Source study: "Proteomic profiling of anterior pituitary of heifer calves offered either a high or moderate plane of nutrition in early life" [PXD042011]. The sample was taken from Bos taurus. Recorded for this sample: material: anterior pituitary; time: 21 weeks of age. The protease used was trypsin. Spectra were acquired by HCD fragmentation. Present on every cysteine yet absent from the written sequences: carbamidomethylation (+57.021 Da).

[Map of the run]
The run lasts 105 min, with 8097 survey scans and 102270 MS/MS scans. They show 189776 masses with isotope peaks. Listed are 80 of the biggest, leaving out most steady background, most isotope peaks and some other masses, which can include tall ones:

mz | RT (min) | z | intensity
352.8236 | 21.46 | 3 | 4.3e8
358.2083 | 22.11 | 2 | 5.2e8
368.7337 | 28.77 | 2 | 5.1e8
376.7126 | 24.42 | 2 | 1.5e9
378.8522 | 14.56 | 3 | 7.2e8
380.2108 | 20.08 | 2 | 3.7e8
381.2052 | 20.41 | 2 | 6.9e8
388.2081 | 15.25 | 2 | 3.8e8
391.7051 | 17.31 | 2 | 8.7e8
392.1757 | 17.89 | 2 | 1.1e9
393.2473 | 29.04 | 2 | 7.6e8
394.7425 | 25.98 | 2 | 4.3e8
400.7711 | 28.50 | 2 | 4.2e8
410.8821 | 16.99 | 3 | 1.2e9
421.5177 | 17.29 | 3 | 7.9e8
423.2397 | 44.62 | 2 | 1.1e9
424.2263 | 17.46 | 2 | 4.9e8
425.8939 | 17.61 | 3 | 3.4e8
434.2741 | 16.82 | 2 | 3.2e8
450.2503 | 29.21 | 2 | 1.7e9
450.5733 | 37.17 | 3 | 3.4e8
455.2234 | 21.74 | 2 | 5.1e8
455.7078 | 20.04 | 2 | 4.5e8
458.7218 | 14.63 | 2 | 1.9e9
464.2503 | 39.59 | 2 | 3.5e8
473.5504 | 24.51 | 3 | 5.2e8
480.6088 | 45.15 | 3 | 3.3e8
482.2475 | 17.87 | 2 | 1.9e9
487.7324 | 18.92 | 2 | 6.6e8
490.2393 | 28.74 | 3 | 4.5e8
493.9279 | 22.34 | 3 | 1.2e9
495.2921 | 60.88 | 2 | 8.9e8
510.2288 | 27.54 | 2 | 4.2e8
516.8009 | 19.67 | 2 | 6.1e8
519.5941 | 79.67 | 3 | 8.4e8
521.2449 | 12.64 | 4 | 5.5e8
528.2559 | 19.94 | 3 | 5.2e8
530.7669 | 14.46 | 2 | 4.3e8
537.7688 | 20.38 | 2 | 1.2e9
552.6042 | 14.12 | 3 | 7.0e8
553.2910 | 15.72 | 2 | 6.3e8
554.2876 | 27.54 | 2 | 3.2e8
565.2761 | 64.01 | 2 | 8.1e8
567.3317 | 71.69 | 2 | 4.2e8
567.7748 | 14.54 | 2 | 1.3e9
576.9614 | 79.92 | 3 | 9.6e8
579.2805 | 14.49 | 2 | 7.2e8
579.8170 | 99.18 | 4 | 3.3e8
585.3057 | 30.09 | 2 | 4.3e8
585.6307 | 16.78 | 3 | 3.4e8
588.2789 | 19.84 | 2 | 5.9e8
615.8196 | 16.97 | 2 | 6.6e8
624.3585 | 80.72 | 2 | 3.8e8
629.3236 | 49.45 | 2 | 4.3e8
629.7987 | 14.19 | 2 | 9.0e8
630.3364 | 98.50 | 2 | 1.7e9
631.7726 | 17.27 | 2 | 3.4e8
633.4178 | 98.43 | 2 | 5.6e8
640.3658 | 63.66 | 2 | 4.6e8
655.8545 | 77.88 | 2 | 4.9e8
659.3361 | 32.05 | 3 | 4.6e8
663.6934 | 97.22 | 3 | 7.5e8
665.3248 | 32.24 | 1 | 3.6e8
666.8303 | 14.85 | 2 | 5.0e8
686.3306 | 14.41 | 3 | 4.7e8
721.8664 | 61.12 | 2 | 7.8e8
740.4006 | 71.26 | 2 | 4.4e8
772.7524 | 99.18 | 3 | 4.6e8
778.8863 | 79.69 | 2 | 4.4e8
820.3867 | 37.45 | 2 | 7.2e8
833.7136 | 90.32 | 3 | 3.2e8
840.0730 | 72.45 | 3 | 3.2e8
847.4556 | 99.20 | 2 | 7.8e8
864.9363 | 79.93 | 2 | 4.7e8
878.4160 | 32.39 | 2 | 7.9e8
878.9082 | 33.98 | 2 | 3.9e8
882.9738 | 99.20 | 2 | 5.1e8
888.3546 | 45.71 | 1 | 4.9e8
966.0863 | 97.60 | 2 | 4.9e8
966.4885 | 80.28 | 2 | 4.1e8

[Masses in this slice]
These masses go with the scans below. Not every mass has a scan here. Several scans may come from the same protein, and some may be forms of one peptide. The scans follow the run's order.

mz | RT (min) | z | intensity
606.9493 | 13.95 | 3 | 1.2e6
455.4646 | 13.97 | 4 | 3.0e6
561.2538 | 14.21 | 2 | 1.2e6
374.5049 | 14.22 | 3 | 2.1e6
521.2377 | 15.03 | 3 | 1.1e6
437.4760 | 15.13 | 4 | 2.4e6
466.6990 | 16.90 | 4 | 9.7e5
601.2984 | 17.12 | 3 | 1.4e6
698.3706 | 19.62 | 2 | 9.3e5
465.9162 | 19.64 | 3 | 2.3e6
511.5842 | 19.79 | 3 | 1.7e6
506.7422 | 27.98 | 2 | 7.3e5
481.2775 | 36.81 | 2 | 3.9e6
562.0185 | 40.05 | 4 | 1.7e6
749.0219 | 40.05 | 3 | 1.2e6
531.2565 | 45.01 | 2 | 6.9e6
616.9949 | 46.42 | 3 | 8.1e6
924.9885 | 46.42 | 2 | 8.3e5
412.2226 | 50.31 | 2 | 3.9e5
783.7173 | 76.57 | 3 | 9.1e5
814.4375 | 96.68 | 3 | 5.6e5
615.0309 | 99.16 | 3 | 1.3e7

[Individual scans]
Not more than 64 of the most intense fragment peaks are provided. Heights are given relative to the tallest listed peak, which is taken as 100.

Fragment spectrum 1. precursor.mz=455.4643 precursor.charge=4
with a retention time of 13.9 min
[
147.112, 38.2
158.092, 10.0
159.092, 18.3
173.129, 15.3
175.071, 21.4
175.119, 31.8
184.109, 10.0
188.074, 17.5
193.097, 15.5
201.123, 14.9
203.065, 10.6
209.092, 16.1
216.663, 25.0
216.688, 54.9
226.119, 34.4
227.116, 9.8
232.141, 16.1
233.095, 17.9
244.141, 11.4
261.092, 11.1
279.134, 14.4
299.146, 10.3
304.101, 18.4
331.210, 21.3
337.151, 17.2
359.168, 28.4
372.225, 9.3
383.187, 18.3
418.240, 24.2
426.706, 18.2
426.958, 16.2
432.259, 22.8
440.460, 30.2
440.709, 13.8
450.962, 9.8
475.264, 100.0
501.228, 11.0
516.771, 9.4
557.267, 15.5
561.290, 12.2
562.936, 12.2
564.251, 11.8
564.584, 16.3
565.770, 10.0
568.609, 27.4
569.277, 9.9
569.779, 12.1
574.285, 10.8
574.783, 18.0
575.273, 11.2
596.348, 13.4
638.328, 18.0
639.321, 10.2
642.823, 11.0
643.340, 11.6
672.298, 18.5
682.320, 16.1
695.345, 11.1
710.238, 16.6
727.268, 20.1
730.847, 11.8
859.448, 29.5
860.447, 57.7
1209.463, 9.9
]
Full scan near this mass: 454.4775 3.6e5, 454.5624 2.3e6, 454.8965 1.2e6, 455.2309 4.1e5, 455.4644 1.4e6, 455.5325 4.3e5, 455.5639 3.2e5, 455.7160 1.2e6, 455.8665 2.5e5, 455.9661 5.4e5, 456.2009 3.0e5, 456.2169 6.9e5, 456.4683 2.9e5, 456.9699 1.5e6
Proposed peptide: DSRPSEDREWEREK
Match probability: 99%
Protein: Eukaryotic translation initiation factor 3 subunit A (EIF3A, A0AAA9S6A7)
Peak assignments: {"147.11": "y1", "432.26": "y3", "561.29": "y4", "516.77": "y7 2+", "574.29": "y8 2+", "383.19": "y8 3+", "682.32": "y10 2+", "730.85": "y11 2+", "568.61": "y13 3+", "426.71": "y13 4+", "203.07": "b2", "359.17": "b3", "672.30": "b6", "565.77": "y8-NH3 2+", "175.07": "a2", "450.96": "parent-H2O 4+", "159.09": "Imm-W", "426.96": "y13 4+ iso1"}

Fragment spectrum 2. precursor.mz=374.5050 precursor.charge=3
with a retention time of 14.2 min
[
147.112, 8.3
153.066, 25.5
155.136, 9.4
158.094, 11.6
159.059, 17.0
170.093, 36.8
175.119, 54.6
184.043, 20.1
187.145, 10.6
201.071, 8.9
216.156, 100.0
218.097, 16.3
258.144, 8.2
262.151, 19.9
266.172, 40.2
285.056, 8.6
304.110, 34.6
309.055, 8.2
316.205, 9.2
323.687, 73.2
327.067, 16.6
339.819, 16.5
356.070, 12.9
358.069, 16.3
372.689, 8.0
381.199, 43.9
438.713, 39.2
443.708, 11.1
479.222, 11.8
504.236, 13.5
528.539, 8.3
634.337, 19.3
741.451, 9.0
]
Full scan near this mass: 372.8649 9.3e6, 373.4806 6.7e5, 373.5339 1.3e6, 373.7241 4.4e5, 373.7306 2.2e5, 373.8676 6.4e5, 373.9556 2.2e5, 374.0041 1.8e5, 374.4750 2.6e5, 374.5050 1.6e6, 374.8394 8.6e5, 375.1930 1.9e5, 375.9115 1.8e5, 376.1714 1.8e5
Proposed peptide: NMDDDRISR
Match probability: 99%
Protein: Eukaryotic translation initiation factor 3 subunit A (EIF3A, A0AAA9S6A7)
Peak assignments: {"175.12": "y1", "262.15": "y2", "266.17": "y4 2+", "323.69": "y5 2+", "381.20": "y6 2+", "438.71": "y7 2+", "504.24": "y8 2+", "158.09": "y1-NH3", "372.69": "y6-NH3 2+", "218.10": "a2"}

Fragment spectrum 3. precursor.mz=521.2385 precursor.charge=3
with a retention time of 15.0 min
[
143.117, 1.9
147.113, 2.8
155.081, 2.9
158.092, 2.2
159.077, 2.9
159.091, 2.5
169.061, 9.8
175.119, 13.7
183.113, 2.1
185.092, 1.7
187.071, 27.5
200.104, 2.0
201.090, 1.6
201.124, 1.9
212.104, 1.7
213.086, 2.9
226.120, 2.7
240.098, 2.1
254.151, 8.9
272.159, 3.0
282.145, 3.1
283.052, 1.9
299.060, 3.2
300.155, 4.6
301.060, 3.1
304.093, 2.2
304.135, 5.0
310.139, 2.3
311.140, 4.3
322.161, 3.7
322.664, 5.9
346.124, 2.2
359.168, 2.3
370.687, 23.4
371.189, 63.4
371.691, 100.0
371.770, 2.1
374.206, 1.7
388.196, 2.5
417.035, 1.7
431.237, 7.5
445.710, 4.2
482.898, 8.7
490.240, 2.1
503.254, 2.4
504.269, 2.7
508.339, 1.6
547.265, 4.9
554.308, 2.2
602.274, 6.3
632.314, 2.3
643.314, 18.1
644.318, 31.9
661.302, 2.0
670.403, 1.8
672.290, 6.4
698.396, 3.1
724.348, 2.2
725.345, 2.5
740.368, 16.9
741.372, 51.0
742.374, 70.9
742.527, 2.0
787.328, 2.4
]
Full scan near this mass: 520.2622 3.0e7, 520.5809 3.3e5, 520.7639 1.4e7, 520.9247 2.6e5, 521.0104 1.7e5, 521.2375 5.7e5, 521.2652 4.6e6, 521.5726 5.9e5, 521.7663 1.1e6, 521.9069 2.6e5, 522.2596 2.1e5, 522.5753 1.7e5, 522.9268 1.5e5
Against scan 1, the neutral mass is about 257.13 Da lighter. The peaks in common include scan 1's b3 and b6. Shifted by that mass, divided by the ion's charge: that scan's y3 to 175.12 (y1 here), y7 2+ to 388.20 (y5 2+ here), y8 2+ to 445.71 (y6 2+ here), y11 2+ to 602.27 (y9 2+ here), y13 3+ to 482.90 (y11 3+ here).
Proposed peptide: DSRPSEDREWER
Match probability: 90%
Protein: Eukaryotic translation initiation factor 3 subunit A (EIF3A, A0AAA9S6A7)
Peak assignments: {"175.12": "y1", "490.24": "y3", "388.20": "y5 2+", "445.71": "y6 2+", "602.27": "y9 2+", "482.90": "y11 3+", "359.17": "b3", "672.29": "b6", "787.33": "b7", "158.09": "y1-NH3", "159.09": "Imm-W"}
Further peaks fit a co-eluting peptide: EGIPPDQQR [z=2] - b2 187.07, b3 300.16, y3 431.24, y5 643.31, y6 740.37

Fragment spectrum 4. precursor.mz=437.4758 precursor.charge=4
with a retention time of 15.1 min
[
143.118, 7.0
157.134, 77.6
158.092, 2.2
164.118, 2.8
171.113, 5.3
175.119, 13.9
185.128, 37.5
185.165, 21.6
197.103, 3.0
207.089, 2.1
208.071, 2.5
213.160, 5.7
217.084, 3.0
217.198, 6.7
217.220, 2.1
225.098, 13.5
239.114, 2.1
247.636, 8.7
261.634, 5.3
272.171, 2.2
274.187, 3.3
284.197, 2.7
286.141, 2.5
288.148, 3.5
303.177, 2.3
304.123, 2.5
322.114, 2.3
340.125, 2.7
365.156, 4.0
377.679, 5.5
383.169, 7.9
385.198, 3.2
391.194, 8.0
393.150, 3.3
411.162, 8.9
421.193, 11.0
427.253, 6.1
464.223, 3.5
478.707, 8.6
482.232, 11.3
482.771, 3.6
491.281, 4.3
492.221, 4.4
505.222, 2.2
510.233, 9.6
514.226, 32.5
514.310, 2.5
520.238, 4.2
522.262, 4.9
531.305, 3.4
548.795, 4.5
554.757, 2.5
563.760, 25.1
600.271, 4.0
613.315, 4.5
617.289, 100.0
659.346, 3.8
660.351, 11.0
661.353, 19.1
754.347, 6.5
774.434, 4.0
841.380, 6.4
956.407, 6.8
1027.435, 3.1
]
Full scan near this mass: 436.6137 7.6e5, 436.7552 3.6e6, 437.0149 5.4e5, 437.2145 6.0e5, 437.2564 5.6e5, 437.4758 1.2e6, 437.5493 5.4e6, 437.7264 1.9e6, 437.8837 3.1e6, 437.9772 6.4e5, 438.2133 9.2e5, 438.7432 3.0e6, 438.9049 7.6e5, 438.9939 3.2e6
Proposed peptide: ALDPAFRIEDPYSPR
Match probability: 90%
Protein: Laminin subunit beta-1 (LAMB1, F1MNT4)
Peak assignments: {"175.12": "y1", "272.17": "y2", "522.26": "y4", "261.63": "y4 2+", "185.13": "b2", "613.32": "b11 2+", "158.09": "y1-NH3", "157.13": "a2"}

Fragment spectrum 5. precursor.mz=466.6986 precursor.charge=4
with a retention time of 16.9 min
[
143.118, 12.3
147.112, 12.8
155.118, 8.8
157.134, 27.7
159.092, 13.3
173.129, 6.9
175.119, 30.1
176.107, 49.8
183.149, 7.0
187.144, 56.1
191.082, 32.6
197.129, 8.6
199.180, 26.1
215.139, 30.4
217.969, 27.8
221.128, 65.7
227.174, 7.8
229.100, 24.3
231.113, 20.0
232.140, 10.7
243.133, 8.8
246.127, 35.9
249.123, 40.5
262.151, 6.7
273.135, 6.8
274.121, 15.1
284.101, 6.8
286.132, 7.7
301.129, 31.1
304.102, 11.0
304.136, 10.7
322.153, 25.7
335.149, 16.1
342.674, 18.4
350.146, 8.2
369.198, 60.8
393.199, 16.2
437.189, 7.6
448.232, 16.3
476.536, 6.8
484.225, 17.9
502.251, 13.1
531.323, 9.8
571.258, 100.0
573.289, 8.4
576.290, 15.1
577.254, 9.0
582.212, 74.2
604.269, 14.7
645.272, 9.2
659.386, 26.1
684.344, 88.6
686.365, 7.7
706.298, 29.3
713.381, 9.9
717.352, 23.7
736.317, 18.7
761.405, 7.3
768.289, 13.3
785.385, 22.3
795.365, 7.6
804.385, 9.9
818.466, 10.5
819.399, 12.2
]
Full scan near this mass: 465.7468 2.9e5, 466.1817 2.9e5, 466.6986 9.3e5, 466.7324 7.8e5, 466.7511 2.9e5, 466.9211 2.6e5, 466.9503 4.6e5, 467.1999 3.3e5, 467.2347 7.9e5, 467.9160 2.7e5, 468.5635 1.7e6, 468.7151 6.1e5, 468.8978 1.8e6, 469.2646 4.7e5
Proposed peptide: CLYHTEGEHCQLCR picked at isotope +1
Match probability: 90%
Protein: Laminin subunit beta-1 (LAMB1, F1MNT4)
Peak assignments: {"175.12": "y1", "335.15": "y2", "448.23": "y3", "576.29": "y4", "736.32": "y5", "645.27": "y10 2+", "274.12": "b2", "437.19": "b3", "246.13": "a2"}

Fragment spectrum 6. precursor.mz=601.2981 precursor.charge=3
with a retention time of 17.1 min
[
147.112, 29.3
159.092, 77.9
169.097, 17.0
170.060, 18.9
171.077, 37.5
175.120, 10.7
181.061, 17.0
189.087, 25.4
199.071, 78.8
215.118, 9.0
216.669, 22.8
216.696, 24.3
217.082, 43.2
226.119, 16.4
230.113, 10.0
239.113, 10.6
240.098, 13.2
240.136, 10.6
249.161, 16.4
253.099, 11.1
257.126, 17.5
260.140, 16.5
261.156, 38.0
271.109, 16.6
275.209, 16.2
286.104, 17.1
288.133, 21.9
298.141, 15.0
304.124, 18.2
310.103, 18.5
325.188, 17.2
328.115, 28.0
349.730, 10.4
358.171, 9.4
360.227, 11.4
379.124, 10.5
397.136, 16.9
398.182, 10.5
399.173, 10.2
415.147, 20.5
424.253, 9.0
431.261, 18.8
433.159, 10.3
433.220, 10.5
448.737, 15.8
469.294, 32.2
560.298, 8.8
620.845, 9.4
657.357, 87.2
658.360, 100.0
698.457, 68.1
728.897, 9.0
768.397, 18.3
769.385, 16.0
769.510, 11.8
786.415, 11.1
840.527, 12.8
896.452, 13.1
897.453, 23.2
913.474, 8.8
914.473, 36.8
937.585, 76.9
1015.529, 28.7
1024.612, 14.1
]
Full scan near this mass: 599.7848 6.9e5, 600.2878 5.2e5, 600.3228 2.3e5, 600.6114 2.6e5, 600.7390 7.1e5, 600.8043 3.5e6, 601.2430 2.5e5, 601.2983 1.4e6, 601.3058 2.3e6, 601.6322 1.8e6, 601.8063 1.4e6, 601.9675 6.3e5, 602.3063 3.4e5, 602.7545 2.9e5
Proposed peptide: ESESEDTSPAAPQVVKK
Match probability: 99%
Protein: H/ACA ribonucleoprotein complex subunit DKC1 (DKC1, A7YWH5)
Peak assignments: {"147.11": "y1", "275.21": "y2", "698.46": "y6", "349.73": "y6 2+", "840.53": "y8", "937.59": "y9", "469.29": "y9 2+", "1024.61": "y10", "620.85": "y12 2+", "728.90": "y14 2+", "217.08": "b2", "433.16": "b4", "199.07": "b2-H2O", "328.12": "b3-H2O", "415.15": "b4-H2O", "189.09": "a2", "240.14": "int(PAA)", "325.19": "int(PQV)", "424.25": "int(PQVV)"}
Further peaks fit a co-eluting peptide: WTQQPEAVNK [z=2] - y2 261.16, b2 288.13, y3 360.23, y4 431.26, y6 657.36, y8 913.47

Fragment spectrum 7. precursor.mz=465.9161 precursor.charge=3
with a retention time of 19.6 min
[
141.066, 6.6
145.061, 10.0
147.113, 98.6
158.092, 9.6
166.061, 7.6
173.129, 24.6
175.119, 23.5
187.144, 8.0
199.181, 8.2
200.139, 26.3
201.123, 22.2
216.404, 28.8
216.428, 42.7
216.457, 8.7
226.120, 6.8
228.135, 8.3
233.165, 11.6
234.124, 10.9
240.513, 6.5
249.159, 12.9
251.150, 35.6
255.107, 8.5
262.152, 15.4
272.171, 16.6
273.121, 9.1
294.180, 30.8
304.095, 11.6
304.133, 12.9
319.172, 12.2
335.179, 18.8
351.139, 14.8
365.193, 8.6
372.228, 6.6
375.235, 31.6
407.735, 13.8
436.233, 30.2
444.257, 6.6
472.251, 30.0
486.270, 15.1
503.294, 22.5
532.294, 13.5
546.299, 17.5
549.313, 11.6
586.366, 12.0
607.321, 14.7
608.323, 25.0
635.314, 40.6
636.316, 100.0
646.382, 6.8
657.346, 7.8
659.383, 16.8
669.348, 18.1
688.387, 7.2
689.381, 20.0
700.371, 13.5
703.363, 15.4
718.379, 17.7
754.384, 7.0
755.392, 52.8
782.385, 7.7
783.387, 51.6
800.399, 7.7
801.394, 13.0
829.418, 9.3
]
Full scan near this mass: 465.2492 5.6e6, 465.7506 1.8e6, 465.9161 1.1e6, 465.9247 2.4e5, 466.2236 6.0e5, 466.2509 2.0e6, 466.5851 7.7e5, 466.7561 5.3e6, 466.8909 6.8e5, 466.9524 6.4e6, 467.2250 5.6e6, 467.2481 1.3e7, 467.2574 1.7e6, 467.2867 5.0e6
Proposed peptide: LHNAIEGGTQLSR
Match probability: 99%
Protein: H/ACA ribonucleoprotein complex subunit DKC1 (DKC1, A7YWH5)
Peak assignments: {"175.12": "y1", "262.15": "y2", "375.24": "y3", "503.29": "y4", "718.38": "y7", "251.15": "b2", "365.19": "b3", "436.23": "b4", "549.31": "b5", "158.09": "y1-NH3", "486.27": "y4-NH3", "700.37": "y7-H2O", "829.42": "y8-H2O"}

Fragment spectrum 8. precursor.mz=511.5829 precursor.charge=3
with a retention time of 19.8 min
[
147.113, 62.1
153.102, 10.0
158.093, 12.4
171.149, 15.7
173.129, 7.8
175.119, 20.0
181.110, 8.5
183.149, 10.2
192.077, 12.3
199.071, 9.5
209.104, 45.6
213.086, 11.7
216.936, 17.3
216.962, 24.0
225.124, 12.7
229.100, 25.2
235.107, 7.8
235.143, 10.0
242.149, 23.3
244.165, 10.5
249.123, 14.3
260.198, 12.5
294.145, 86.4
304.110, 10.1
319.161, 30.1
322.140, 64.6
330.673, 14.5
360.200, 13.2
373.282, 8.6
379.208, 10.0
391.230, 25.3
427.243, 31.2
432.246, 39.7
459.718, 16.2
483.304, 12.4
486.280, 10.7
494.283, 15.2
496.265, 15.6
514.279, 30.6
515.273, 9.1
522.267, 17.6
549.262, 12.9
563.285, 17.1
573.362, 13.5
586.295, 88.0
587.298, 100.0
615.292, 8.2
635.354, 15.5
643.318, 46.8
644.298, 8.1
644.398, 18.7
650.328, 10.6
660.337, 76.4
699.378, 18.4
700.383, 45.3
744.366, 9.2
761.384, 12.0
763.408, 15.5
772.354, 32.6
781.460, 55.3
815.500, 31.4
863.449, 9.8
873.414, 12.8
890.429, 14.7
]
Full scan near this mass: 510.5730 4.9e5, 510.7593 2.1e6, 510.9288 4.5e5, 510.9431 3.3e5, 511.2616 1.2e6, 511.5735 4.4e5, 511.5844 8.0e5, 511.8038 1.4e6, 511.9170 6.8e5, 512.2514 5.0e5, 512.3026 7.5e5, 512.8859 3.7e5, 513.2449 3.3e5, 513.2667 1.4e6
Proposed peptide: RVGNSEETPMIGDK
Match probability: 99%
Protein: peptidylprolyl isomerase (FKBP5, G3MXV0)
Peak assignments: {"147.11": "y1", "319.16": "y3", "432.25": "y4", "563.29": "y5", "660.34": "y6", "330.67": "y6 2+", "761.38": "y7", "890.43": "y8", "427.24": "b4", "514.28": "b5", "643.32": "b6", "772.35": "b7", "873.41": "b8", "744.37": "y7-NH3", "496.27": "b5-H2O", "249.12": "b5-NH3 2+", "486.28": "a5"}

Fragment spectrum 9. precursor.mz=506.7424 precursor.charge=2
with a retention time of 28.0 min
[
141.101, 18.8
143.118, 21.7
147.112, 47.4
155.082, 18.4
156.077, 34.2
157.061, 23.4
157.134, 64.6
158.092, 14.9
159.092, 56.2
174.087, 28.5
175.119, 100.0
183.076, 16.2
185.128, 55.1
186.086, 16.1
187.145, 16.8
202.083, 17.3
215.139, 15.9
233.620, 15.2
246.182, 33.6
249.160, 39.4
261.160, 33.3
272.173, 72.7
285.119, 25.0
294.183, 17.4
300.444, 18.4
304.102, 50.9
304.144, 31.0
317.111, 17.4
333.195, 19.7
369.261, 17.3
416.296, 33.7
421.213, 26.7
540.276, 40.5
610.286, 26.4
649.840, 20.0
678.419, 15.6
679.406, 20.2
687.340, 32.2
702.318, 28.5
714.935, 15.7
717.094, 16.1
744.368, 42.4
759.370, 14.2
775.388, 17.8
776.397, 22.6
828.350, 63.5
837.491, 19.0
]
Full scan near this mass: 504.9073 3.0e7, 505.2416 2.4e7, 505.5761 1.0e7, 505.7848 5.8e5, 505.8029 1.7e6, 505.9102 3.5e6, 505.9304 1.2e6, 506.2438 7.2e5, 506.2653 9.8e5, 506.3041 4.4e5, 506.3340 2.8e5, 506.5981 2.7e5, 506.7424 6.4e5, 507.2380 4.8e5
Proposed peptide: LASMSNDFK
Match probability: 55%
Protein: Syntaxin-5 (STX5, Q08DB5), if the peptide is right
Peak assignments: {"147.11": "y1", "294.18": "y2", "610.29": "y5", "828.35": "y7", "185.13": "b2", "157.13": "a2"}

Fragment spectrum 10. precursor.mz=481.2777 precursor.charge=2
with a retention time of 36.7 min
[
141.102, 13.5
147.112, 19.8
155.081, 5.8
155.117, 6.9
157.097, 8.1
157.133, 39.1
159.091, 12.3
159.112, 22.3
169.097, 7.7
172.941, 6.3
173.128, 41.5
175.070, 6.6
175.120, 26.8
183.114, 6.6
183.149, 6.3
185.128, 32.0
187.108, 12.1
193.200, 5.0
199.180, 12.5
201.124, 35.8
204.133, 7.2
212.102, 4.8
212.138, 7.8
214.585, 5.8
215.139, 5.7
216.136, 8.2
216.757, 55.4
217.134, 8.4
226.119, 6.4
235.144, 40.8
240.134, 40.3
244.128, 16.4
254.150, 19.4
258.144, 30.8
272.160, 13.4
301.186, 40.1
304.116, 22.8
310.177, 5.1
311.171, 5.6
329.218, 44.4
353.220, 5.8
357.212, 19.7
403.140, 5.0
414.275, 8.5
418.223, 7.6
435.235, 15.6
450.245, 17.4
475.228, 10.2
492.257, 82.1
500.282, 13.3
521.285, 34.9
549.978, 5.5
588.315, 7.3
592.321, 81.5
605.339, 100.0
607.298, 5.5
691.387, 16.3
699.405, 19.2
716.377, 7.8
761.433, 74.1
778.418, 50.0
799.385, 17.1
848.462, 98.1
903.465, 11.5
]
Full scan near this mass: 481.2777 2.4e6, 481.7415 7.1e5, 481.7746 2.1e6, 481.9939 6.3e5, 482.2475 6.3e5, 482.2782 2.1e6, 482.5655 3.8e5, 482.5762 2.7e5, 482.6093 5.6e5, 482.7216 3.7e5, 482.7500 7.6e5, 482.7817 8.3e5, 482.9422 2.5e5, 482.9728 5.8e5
Proposed peptide: ISGVIGPYR
Match probability: 99%
Protein: Laminin subunit beta-1 (LAMB1, F1MNT4)
Peak assignments: {"175.12": "y1", "435.24": "y3", "492.26": "y4", "605.34": "y5", "761.43": "y7", "848.46": "y8", "201.12": "b2", "258.14": "b3", "357.21": "b4", "475.23": "y4-NH3", "588.32": "y5-NH3", "183.11": "b2-H2O", "240.13": "b3-H2O", "173.13": "a2", "329.22": "a4", "155.08": "int(GP)", "157.10": "int(GV)", "226.12": "int(SGV-H2O)", "244.13": "int(SGV)"}

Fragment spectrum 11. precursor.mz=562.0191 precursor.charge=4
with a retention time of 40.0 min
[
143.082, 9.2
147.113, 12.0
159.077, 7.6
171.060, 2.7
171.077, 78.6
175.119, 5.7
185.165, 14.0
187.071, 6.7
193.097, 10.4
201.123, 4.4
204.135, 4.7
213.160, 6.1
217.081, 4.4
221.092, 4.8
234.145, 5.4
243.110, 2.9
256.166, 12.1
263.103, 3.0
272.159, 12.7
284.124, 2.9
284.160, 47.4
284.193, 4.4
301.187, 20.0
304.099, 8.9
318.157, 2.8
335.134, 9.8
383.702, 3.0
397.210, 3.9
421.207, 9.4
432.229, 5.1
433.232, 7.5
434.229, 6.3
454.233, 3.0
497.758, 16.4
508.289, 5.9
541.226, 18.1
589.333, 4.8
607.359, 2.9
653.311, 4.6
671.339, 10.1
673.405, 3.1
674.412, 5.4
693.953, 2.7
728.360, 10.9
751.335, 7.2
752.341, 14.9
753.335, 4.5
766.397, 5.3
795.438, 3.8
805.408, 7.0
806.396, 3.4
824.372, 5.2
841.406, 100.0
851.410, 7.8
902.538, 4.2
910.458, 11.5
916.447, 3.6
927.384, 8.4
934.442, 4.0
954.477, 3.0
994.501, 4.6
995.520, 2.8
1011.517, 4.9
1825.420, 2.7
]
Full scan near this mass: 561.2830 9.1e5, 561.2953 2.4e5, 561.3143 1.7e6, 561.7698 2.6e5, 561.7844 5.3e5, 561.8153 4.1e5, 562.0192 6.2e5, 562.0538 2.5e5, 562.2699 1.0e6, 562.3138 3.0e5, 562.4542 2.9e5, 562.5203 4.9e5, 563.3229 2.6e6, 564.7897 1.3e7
Proposed peptide: RSHNASIIDMGEESENQLSK
Match probability: 90%
Protein: Calcium dependent secretion activator (CADPS, A0A3Q1M9W5)
Peak assignments: {"147.11": "y1", "234.15": "y2", "589.33": "y5", "805.41": "y7", "934.44": "y8", "653.31": "b6", "766.40": "b7", "383.70": "b7 2+", "994.50": "b9", "497.76": "b9 2+", "916.45": "y8-H2O", "318.16": "b6-H2O 2+"}

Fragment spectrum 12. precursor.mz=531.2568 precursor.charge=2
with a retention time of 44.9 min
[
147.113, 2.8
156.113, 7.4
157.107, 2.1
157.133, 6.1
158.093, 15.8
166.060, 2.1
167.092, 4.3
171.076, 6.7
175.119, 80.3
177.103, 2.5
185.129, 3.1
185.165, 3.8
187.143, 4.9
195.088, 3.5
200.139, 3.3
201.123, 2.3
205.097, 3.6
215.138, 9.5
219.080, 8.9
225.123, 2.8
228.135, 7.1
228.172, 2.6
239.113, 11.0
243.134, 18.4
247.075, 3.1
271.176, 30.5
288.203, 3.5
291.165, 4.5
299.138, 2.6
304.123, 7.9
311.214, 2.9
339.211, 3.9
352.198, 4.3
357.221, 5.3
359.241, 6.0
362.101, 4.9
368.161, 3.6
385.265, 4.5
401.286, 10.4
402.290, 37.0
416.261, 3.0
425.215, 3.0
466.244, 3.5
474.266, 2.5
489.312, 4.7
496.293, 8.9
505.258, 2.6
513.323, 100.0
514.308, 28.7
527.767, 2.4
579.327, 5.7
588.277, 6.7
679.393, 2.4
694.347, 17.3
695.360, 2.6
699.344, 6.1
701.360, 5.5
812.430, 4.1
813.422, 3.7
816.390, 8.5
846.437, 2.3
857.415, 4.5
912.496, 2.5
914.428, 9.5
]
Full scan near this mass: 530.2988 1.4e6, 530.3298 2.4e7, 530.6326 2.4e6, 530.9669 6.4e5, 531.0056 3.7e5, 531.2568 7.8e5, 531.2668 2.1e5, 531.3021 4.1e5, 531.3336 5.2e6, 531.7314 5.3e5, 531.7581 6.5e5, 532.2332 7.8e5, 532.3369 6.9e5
Proposed peptide: FGYYGDALR
Match probability: 99%
Protein: Laminin subunit beta-1 (LAMB1, F1MNT4)
Peak assignments: {"175.12": "y1", "288.20": "y2", "359.24": "y3", "474.27": "y4", "694.35": "y6", "857.42": "y7", "914.43": "y8", "205.10": "b2", "368.16": "b3", "157.11": "y1-H2O", "158.09": "y1-NH3", "271.18": "y2-NH3", "177.10": "a2"}
Further peaks fit a co-eluting peptide: DMDLYSYR [z=2] - b2 247.08, b3 362.10, y3 425.22, y4 588.28, y5 701.36, y6 816.39

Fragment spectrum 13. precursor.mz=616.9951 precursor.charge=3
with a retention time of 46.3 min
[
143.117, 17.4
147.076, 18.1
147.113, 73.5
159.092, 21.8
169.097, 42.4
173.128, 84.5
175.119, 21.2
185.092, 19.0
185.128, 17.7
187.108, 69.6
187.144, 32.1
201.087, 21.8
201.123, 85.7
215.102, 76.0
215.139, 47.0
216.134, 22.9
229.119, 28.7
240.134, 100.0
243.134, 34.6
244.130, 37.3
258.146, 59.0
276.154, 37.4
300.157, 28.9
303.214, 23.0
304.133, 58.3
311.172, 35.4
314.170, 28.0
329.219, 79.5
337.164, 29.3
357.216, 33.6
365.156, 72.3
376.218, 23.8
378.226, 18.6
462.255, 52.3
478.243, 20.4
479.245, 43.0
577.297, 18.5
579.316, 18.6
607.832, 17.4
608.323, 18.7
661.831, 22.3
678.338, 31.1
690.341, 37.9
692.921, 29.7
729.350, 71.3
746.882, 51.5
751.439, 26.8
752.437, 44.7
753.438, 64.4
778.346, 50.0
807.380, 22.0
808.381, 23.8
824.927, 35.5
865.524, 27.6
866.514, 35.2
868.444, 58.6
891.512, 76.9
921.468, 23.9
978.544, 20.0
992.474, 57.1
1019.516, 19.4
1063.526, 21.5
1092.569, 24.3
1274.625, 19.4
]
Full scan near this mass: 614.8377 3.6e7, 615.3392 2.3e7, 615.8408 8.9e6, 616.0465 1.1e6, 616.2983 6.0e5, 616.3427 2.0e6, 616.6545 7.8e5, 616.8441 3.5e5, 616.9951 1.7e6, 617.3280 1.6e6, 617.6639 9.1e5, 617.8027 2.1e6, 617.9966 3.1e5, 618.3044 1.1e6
Compared with scan 10, this peptide measures about 887.42 Da heavier. Shared peaks include that scan's b2, b3 and b4.
Proposed peptide: ISGVIGPYRETVDSVEK
Match probability: 99%
Protein: Laminin subunit beta-1 (LAMB1, F1MNT4)
Peak assignments: {"147.11": "y1", "276.15": "y2", "462.26": "y4", "661.83": "y11 2+", "690.34": "y12 2+", "746.88": "y13 2+", "824.93": "y15 2+", "868.44": "y16 2+", "201.12": "b2", "258.15": "b3", "357.22": "b4", "240.13": "b3-H2O", "173.13": "a2", "329.22": "a4", "244.13": "int(SGV)"}

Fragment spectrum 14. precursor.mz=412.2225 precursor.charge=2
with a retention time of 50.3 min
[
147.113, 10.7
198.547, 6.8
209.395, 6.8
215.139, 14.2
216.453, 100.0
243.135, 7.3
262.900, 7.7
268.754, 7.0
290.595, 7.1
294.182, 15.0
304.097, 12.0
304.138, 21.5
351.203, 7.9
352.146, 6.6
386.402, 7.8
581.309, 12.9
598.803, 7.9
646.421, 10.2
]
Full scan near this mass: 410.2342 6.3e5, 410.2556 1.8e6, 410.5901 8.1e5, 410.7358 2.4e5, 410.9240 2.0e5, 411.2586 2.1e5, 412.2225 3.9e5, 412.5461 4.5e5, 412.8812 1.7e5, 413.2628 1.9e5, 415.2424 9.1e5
Proposed peptide: LEVMGFK
Match probability: 98%
Protein: Conserved oligomeric Golgi complex subunit 2 (COG2, F1MQ89)
Peak assignments: {"147.11": "y1", "294.18": "y2", "351.20": "y3", "581.31": "y5", "243.14": "b2", "215.14": "a2"}

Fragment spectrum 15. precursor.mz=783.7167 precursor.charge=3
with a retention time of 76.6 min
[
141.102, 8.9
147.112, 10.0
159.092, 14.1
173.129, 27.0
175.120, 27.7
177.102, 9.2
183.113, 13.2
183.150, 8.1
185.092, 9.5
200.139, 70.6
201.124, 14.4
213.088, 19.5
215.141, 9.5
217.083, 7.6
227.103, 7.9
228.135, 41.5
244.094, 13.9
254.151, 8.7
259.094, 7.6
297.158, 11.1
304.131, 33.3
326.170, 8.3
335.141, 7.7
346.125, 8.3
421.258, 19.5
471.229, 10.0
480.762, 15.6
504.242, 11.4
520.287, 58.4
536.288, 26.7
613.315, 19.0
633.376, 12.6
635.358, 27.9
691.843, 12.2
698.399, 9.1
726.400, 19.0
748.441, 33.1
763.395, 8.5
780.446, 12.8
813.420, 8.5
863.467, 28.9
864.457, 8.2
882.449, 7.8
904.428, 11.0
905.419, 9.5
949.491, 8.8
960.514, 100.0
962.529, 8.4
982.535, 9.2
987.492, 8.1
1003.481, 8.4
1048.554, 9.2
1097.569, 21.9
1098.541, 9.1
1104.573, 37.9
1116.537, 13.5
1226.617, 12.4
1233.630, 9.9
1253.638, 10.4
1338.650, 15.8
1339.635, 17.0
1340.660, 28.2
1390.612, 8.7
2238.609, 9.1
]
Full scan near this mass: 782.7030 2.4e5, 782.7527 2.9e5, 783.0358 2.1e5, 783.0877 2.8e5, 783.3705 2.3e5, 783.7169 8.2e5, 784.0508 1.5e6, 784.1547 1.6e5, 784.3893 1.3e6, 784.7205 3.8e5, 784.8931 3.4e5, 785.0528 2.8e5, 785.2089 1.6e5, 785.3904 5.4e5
Proposed peptide: IGHGTFLSSSEEGSPDLVDFVR
Match probability: 99%
Protein: N6-Methyl-AMP deaminase (MAPDA, Q0VC13)
Peak assignments: {"175.12": "y1", "421.26": "y3", "536.29": "y4", "635.36": "y5", "748.44": "y6", "863.47": "y7", "960.51": "y8", "480.76": "y8 2+", "1104.57": "y10", "1233.63": "y11", "613.32": "b6", "726.40": "b7", "813.42": "b8", "987.49": "b10", "1116.54": "b11", "882.45": "b9-H2O", "1098.54": "b11-H2O", "698.40": "a7", "326.17": "int(PDL)", "346.13": "int(SEE)"}
Further peaks fit a co-eluting peptide: NLNEDTTFLPFTR [z=2] - b2 228.14, y4 520.29, y5 633.38, y6 780.45, y8 982.54, y9 1097.57, y10 1226.62, y11 1340.66

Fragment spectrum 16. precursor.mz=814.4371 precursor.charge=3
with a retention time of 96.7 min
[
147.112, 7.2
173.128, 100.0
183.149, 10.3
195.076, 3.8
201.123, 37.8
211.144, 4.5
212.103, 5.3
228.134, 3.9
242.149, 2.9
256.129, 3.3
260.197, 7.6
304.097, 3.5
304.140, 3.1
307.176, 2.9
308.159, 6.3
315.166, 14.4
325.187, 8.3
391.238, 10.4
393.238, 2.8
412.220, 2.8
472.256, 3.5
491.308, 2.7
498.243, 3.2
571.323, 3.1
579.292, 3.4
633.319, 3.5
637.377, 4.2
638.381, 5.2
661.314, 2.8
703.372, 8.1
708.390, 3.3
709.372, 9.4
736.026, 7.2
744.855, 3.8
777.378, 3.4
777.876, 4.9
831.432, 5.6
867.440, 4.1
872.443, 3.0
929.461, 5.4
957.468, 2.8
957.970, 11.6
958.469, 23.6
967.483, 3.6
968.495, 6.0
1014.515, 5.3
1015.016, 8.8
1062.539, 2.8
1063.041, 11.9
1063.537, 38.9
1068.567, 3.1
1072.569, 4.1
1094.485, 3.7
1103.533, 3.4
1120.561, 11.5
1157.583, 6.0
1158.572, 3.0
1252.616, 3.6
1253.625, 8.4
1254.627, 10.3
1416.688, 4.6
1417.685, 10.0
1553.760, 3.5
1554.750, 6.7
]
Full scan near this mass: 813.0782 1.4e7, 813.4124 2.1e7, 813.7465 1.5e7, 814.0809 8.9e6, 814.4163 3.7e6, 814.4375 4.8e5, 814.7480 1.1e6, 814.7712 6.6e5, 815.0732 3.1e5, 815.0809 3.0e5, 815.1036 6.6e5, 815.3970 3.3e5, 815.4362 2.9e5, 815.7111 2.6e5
Proposed peptide: ERVESLSQVEVILQQSAADIAR
Match probability: 60%
Protein: Laminin subunit beta-1 (LAMB1, F1MNT4), if the peptide is right
Peak assignments: {"703.37": "y7", "831.43": "y8", "1072.57": "y10", "929.46": "b8", "1157.58": "b10", "579.29": "b10 2+"}

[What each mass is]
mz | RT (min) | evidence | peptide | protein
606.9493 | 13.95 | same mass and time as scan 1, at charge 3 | DSRPSEDREWEREK | EIF3A
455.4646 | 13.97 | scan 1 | DSRPSEDREWEREK | EIF3A
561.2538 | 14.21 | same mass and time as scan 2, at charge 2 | NMDDDRISR | EIF3A
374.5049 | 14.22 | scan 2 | NMDDDRISR | EIF3A
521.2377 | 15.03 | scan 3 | DSRPSEDREWER | EIF3A
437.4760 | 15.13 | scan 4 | ALDPAFRIEDPYSPR | LAMB1
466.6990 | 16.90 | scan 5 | CLYHTEGEHCQLCR picked at isotope +1 | LAMB1
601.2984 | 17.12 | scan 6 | ESESEDTSPAAPQVVKK | DKC1
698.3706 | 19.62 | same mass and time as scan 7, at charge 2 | LHNAIEGGTQLSR | DKC1
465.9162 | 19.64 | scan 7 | LHNAIEGGTQLSR | DKC1
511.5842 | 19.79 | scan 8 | RVGNSEETPMIGDK | FKBP5
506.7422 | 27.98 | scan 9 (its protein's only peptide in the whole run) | LASMSNDFK (uncertain) | STX5, if the peptide is right (rests on one peptide)
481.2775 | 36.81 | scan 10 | ISGVIGPYR | LAMB1
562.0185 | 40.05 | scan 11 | RSHNASIIDMGEESENQLSK | CADPS
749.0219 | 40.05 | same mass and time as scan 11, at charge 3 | RSHNASIIDMGEESENQLSK | CADPS
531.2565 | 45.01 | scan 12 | FGYYGDALR | LAMB1
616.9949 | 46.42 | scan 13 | ISGVIGPYRETVDSVEK | LAMB1
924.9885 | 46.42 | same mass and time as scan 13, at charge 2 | ISGVIGPYRETVDSVEK | LAMB1
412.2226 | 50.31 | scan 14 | LEVMGFK | COG2
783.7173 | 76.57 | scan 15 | IGHGTFLSSSEEGSPDLVDFVR | MAPDA
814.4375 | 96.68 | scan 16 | ERVESLSQVEVILQQSAADIAR (uncertain) | LAMB1, if the peptide is right
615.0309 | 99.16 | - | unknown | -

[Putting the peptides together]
- Scans 1, 2 and 3: 3 peptides of Eukaryotic translation initiation factor 3 subunit A (EIF3A, A0AAA9S6A7). These scans cover residues 1121-1129 and 1173-1186 of its 1411 residues.
- Scans 4, 5, 10, 12 and 13: 5 peptides of Laminin subunit beta-1 (LAMB1, F1MNT4). These scans cover residues 209-223, 1000-1022 and 1209-1225 of its 1786 residues. Scan 16 may belong here too.
- Scans 6 and 7: 2 peptides of H/ACA ribonucleoprotein complex subunit DKC1 (DKC1, A7YWH5). These scans cover residues 159-171 and 450-466 of its 506 residues.